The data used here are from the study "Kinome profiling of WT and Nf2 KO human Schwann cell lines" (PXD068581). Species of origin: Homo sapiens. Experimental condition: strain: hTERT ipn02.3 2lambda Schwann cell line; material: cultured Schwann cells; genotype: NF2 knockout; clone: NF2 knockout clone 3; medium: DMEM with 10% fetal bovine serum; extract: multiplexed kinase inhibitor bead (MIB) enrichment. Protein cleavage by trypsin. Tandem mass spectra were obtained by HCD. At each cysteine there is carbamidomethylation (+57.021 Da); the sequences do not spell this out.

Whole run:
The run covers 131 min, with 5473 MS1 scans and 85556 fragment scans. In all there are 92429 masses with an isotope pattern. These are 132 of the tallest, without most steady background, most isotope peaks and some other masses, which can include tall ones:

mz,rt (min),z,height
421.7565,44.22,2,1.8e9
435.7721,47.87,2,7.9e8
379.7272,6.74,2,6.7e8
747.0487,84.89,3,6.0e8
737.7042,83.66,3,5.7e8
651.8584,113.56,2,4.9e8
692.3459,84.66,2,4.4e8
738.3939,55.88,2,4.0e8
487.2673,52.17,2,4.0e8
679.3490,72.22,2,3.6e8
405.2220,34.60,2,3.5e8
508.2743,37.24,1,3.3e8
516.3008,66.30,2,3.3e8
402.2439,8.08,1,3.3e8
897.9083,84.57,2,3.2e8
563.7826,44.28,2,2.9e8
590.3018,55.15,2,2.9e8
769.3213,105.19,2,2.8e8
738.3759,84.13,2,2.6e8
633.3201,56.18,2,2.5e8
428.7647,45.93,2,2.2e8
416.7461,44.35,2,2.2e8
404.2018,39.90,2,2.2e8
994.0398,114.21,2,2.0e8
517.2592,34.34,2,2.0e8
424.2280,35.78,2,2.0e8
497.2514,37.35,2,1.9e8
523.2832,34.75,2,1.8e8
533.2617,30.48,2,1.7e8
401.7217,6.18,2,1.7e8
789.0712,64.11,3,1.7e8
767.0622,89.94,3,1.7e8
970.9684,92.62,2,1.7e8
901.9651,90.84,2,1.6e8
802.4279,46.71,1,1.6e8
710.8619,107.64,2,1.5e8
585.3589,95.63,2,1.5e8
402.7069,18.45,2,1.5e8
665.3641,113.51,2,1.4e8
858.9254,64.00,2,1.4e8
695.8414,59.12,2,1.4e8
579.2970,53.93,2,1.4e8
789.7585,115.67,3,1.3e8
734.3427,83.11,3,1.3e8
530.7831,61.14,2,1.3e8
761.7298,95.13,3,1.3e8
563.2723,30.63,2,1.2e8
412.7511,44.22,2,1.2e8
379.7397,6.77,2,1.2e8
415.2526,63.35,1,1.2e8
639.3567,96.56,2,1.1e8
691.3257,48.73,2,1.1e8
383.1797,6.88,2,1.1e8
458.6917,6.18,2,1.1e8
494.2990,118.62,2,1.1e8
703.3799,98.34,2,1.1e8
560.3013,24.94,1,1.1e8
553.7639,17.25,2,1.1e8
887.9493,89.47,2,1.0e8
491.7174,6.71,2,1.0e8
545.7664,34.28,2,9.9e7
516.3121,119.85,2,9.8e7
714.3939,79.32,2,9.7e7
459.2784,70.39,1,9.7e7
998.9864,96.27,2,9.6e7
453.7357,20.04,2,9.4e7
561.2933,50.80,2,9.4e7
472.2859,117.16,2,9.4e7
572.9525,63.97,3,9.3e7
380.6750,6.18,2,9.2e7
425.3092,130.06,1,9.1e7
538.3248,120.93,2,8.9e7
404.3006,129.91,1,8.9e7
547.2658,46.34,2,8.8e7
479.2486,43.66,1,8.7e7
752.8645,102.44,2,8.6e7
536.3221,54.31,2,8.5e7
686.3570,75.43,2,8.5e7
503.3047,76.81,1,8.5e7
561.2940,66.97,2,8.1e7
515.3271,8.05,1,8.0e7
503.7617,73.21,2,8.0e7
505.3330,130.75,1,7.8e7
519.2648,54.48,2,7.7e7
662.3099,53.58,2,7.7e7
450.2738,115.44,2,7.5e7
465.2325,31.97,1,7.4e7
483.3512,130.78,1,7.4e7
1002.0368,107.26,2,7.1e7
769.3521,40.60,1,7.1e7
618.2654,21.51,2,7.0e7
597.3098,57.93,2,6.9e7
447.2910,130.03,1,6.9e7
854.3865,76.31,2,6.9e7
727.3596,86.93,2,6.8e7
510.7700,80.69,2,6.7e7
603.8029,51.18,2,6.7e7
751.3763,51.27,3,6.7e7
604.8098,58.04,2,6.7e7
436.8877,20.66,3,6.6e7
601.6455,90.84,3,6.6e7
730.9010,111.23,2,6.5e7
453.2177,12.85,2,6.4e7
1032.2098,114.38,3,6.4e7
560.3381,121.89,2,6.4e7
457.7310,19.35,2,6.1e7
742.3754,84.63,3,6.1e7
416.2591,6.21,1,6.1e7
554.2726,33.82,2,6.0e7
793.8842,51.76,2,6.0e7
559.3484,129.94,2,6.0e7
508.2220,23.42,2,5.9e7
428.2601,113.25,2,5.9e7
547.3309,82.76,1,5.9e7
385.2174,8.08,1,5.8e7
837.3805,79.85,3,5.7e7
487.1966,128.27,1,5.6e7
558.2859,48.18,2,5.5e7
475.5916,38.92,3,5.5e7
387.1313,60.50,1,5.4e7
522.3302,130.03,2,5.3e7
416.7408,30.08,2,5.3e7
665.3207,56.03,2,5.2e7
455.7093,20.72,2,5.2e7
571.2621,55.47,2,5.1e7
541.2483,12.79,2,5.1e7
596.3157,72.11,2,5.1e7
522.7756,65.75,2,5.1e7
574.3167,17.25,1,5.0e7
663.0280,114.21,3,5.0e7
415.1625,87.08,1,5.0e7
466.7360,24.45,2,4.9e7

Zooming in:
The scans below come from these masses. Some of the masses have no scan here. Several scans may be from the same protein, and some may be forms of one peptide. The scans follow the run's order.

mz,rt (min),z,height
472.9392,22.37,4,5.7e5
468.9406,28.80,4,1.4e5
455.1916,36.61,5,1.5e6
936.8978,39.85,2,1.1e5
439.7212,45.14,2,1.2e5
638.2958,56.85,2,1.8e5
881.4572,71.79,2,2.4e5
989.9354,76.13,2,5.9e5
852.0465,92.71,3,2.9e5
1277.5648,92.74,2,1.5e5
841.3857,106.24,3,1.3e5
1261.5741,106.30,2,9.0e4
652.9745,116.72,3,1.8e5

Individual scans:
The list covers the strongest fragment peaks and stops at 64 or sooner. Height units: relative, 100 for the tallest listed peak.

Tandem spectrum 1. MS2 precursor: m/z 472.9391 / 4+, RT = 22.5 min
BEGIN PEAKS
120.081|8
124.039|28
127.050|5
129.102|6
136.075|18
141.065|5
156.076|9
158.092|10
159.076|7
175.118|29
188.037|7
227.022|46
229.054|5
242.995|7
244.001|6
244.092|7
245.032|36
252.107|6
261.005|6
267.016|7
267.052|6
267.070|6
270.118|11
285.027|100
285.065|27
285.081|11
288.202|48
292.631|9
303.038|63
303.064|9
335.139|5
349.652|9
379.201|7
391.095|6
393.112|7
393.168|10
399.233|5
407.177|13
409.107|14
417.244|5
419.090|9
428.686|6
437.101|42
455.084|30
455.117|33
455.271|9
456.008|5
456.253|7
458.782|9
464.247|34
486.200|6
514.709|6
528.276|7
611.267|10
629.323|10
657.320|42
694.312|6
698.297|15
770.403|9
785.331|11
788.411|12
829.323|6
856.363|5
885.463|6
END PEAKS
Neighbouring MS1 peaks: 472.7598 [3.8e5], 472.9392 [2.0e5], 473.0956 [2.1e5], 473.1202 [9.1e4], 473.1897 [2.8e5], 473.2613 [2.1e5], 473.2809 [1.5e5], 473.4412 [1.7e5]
Marked peaks:
immonium F: 120.08
immonium Y: 136.08
b2-CH4SO: 141.07
y1: 156.08
y3-H2O: 252.11
y3: 270.12
y7 2+: 349.65
y8 2+: 393.17
y4: 407.18
y9 2+: 428.69
y10 2+: 486.20
y11 2+: 514.71
y6: 611.27
y7: 698.30
y8: 785.33
y9: 856.36
Top candidate: GM[Oxidation]GGHGYGGAGDASSGFHGGH - 90%

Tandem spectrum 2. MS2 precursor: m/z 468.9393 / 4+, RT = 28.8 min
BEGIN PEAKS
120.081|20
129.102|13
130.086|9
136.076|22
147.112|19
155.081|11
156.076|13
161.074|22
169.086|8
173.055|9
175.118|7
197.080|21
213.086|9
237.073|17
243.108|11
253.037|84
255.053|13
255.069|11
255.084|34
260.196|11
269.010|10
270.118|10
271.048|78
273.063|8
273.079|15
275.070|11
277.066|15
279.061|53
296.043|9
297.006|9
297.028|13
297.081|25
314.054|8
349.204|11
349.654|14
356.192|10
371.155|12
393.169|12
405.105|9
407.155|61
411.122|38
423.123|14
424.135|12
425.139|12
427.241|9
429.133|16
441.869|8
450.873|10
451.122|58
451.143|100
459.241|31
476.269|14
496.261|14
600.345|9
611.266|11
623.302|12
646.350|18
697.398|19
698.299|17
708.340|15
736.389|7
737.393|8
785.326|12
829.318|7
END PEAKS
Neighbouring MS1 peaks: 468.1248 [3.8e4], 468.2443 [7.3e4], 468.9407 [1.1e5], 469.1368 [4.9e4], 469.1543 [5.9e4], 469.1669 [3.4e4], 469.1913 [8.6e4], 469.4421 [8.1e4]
Compared with scan 1, the neutral mass is about 16.00 Da lighter. Recurring here: that scan's y1, y3, y6, y7, y7 2+, y8 and y8 2+.
Marked peaks:
immonium F: 120.08
immonium Y: 136.08
y1: 156.08
a2: 161.07
y3: 270.12
y7 2+: 349.65
y8 2+: 393.17
y6: 611.27
y7: 698.30
y8: 785.33
Top candidate: GMGGHGYGGAGDASSGFHGGH - 80%

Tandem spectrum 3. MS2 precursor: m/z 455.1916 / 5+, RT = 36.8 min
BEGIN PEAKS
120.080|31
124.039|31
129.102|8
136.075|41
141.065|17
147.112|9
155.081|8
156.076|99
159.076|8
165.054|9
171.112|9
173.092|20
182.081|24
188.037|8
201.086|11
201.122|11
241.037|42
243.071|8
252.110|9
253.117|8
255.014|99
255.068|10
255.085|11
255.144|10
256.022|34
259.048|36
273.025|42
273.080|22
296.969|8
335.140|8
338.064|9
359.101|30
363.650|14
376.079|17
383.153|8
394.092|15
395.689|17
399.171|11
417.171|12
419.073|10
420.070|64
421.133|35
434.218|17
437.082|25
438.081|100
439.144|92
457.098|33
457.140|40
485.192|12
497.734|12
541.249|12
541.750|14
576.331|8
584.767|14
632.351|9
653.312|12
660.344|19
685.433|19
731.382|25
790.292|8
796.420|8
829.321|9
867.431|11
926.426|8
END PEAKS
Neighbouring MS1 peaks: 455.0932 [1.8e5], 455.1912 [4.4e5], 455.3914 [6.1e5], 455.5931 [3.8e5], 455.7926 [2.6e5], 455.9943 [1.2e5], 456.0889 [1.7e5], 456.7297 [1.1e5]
Relative to scan 1, the neutral mass is about 383.19 Da heavier. Shared peaks include that scan's y1. Moved by the same mass, divided by the ion's charge: that scan's y3 to 653.31 (y6 here), y7 2+ to 541.25 (y10 2+ here), y8 2+ to 584.77 (y11 2+ here).
Marked peaks:
immonium F: 120.08
immonium Y: 136.08
b2-CH4SO: 141.07
y1: 156.08
y2: 255.14
y7 2+: 395.69
y9 2+: 497.73
y10 2+: 541.25
y10 2+ isotope: 541.75
y11 2+: 584.77
y6: 653.31
b9: 790.29
Top candidate: GM[Oxidation]GGHGYGGAGDASSGFHGGHFVH - 90%

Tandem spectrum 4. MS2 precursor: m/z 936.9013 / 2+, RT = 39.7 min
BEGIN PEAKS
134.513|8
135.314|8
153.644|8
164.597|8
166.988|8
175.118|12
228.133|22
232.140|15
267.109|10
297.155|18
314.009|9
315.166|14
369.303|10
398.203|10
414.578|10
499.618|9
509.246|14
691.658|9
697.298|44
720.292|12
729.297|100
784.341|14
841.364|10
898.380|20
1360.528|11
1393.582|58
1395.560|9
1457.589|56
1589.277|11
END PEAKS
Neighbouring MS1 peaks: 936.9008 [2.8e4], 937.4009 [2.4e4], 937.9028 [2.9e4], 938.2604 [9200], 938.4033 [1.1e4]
Marked peaks:
y1: 175.12
b2: 228.13
y2: 232.14
b3-H2O: 297.16
b3: 315.17
b4-H2O: 398.20
y5: 509.25
y7: 697.30
y17-H2O 2+: 720.29
y17 2+: 729.30
y8: 784.34
y9: 841.36
y10: 898.38
y16: 1360.53
y17-CH4SO: 1393.58
y17: 1457.59
Top candidate: LNSTPGGGSGM[Oxidation]GGSGMGGYGR - 98%

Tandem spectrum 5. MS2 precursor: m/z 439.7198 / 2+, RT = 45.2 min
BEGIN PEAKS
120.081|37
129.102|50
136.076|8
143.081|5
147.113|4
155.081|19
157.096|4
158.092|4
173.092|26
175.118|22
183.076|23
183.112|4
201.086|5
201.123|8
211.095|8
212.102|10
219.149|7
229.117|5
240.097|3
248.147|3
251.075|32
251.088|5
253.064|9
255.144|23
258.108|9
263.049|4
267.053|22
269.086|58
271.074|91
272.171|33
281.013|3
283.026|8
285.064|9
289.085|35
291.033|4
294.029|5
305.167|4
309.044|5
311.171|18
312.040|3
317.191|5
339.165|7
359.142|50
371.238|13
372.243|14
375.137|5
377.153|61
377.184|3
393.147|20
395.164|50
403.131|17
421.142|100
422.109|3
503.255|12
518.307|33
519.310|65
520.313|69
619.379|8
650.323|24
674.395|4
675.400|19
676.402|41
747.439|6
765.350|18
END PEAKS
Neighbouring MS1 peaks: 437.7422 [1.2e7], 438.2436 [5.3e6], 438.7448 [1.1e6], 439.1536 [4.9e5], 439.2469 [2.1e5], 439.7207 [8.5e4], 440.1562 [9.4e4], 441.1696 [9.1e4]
Marked peaks:
immonium F: 120.08
y1-NH3: 158.09
y1: 175.12
a2: 201.12
b2: 229.12
y3: 317.19
y5: 503.26
y6: 650.32
y7: 765.35
Top candidate: IDFGEAAR - 80%

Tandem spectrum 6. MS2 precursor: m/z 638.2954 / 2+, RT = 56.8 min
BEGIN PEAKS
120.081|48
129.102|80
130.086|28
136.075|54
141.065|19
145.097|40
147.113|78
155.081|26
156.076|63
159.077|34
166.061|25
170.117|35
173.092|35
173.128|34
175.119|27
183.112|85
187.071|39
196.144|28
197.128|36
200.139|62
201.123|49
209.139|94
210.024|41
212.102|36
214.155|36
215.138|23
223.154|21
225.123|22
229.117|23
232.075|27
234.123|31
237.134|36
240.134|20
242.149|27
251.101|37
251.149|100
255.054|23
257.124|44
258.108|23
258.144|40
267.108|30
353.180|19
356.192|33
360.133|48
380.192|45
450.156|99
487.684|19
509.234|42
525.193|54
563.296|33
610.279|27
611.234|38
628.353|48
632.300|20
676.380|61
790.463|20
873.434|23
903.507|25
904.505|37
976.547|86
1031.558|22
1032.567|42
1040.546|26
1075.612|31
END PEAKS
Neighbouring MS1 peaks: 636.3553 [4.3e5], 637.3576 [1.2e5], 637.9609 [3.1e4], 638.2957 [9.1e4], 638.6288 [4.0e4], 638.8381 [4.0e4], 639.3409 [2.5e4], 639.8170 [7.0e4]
Marked peaks:
immonium F: 120.08
a2: 145.10
b2-H2O: 155.08
y1: 156.08
b2: 173.09
b3-H2O: 212.10
y2: 257.12
y3: 356.19
y5: 632.30
Top candidate: ATGEADVEFVTH - 80%

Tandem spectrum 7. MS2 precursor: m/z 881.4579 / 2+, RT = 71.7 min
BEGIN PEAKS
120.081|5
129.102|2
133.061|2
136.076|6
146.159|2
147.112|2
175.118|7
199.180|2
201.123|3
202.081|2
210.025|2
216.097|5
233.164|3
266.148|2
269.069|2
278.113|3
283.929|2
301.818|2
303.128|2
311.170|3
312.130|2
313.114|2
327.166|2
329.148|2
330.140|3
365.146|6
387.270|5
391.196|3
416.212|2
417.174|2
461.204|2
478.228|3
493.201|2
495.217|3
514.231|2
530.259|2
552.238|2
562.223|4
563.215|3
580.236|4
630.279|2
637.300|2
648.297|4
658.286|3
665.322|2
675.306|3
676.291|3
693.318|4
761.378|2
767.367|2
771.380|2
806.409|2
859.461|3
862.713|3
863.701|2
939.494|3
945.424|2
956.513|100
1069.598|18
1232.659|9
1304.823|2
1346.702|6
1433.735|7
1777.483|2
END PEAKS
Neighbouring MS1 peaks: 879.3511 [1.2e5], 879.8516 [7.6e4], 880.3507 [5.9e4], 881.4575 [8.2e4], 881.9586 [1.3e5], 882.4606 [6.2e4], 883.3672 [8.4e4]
Marked peaks:
immonium Y: 136.08
y1: 175.12
b2: 201.12
internal SN: 202.08
internal SQ: 216.10
internal NY: 278.11
internal SQS: 303.13
b3-H2O: 311.17
internal QSN-H2O: 312.13
internal PTQ: 327.17
internal QSN: 330.14
internal SNY: 365.15
y3: 387.27
internal NYI: 391.20
b4: 416.21
internal SQSN: 417.17
internal SNYI: 478.23
internal QSNY: 493.20
b5: 530.26
a6: 665.32
b6-H2O: 675.31
b6-NH3: 676.29
b6: 693.32
b7: 806.41
y7: 859.46
y8-NH3: 939.49
y8: 956.51
y9: 1069.60
y10: 1232.66
y11: 1346.70
y12: 1433.74
Top candidate: ISQSNYIPTQQDVLR - 99%

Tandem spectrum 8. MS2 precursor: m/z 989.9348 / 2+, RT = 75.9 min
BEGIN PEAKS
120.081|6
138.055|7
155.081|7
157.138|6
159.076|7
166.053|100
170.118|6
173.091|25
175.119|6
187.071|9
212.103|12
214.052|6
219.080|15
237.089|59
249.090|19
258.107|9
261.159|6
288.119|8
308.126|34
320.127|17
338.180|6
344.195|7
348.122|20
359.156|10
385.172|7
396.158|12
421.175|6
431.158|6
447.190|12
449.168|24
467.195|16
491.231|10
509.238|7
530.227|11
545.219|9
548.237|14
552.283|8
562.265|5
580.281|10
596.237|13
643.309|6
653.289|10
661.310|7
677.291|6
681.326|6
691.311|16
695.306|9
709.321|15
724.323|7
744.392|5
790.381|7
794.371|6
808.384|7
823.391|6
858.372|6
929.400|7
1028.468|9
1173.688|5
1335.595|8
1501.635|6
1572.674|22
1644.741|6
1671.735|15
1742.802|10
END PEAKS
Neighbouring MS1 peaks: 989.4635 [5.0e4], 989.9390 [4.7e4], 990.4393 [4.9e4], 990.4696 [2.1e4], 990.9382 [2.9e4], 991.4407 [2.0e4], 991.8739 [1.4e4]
Marked peaks:
immonium F: 120.08
b2-H2O: 155.08
internal TG: 159.08
y1: 166.05
b2: 173.09
internal GE: 187.07
b3-H2O: 212.10
y2-H2O: 219.08
y2: 237.09
internal GEA: 258.11
internal TGE: 288.12
y3: 308.13
internal VTH: 338.18
b4: 359.16
b6: 545.22
y12: 1335.60
b14: 1501.64
b15: 1572.67
b16: 1671.74
Top candidate: ATGEADVEFVTHEDAVAAM[Oxidation] - 99%

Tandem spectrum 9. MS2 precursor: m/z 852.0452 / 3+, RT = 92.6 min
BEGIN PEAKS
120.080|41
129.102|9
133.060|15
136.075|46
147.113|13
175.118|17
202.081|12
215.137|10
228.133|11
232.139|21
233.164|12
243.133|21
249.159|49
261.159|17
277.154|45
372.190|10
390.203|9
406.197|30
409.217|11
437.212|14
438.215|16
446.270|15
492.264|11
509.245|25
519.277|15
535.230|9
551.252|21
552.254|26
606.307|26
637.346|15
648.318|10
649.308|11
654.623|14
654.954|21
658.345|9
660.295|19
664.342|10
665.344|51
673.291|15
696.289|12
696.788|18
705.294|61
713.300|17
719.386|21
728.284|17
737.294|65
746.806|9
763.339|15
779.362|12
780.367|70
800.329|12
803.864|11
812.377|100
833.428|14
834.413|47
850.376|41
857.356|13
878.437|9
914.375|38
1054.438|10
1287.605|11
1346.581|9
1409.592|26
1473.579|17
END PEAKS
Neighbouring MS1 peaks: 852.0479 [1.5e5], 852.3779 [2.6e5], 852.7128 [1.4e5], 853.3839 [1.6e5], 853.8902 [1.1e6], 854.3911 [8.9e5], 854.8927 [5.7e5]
Against scan 4, the neutral mass is about 681.33 Da heavier. Shared peaks include scan 4's y1, y2 and y5.
Marked peaks:
immonium F: 120.08
immonium Y: 136.08
y1: 175.12
internal GGS: 202.08
y2: 232.14
a2: 249.16
b2: 277.15
internal ELF-H2O: 372.19
internal ELF: 390.20
b3: 406.20
y5: 509.25
b4: 519.28
y17-CH4SO 2+: 705.29
y7: 713.30
y17-H2O 2+: 728.28
y17 2+: 737.29
y8: 800.33
y10-CH4SO: 850.38
y9: 857.36
y10: 914.38
y12-CH4SO: 1054.44
y17: 1473.58
Top candidate: YIELFLNSTPGGGSGM[Oxidation]GGSGM[Oxidation]GGYGR - 90%

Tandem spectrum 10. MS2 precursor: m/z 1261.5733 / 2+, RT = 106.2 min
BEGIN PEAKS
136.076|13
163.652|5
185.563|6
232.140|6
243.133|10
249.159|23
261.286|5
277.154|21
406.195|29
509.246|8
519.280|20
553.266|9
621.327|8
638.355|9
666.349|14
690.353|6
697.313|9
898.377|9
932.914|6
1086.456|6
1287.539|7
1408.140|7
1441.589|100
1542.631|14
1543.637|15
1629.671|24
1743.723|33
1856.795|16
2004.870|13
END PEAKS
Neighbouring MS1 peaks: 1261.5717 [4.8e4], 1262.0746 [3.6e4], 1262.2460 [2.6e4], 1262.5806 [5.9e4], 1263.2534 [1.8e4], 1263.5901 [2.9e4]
Compared with scan 9, this peptide measures about 31.98 Da lighter. Shared peaks include that scan's b2, b3, b4, y2 and y5. Shifted by that mass: scan 9's y17 to 1441.59.
Marked peaks:
immonium Y: 136.08
y2: 232.14
internal IE: 243.13
a2: 249.16
b2: 277.15
b3: 406.20
y5: 509.25
b4: 519.28
a5: 638.36
b5: 666.35
y7: 697.31
y10: 898.38
y12: 1086.46
y17: 1441.59
y18: 1542.63
y18 isotope: 1543.64
y19: 1629.67
y20: 1743.72
y21: 1856.80
Top candidate: YIELFLNSTPGGGSGMGGSGMGGYGR - 99%

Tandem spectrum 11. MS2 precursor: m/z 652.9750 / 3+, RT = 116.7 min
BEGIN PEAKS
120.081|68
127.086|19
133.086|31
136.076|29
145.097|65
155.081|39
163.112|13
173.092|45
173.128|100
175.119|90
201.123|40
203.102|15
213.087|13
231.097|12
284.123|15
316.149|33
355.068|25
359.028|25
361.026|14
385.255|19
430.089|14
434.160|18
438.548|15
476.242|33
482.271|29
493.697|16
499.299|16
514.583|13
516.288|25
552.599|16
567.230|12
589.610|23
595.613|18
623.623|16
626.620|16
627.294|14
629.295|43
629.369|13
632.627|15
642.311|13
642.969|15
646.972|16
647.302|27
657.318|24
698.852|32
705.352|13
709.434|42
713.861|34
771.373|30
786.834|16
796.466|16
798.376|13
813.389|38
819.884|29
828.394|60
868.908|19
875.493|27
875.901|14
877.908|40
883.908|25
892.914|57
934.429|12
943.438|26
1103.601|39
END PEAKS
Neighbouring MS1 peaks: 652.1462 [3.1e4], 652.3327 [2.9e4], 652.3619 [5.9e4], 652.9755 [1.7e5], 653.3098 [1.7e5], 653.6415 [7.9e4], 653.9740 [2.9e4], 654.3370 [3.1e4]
Marked peaks: -
Top candidate: unknown

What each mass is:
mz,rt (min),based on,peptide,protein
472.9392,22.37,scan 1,GM[Oxidation]GGHGYGGAGDASSGFHGGH,HNRNPH3
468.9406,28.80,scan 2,GMGGHGYGGAGDASSGFHGGH (uncertain),"HNRNPH3, if the peptide is right"
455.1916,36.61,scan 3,GM[Oxidation]GGHGYGGAGDASSGFHGGHFVH,HNRNPH3
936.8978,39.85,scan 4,LNSTPGGGSGM[Oxidation]GGSGMGGYGR,HNRNPH3
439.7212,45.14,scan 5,IDFGEAAR (uncertain),"GNAI3, if the peptide is right"
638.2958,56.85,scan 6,ATGEADVEFVTH (uncertain),"HNRNPH3, if the peptide is right"
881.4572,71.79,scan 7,ISQSNYIPTQQDVLR,GNAI3
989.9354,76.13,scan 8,ATGEADVEFVTHEDAVAAM[Oxidation],HNRNPH3
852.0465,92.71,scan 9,YIELFLNSTPGGGSGM[Oxidation]GGSGM[Oxidation]GGYGR,HNRNPH3
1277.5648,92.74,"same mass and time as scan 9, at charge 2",YIELFLNSTPGGGSGM[Oxidation]GGSGM[Oxidation]GGYGR,HNRNPH3
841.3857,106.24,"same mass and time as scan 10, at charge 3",YIELFLNSTPGGGSGMGGSGMGGYGR,HNRNPH3
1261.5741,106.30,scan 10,YIELFLNSTPGGGSGMGGSGMGGYGR,HNRNPH3
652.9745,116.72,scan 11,unknown,-

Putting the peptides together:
- Scans 1, 3, 4, 8, 9 and 10: 5 peptides of Heterogeneous nuclear ribonucleoprotein H3 (HNRNPH3, P31942). These scans cover residues 175-198, 233-251 and 262-287 of its 346 residues. Scans 2 and 6 may belong here too.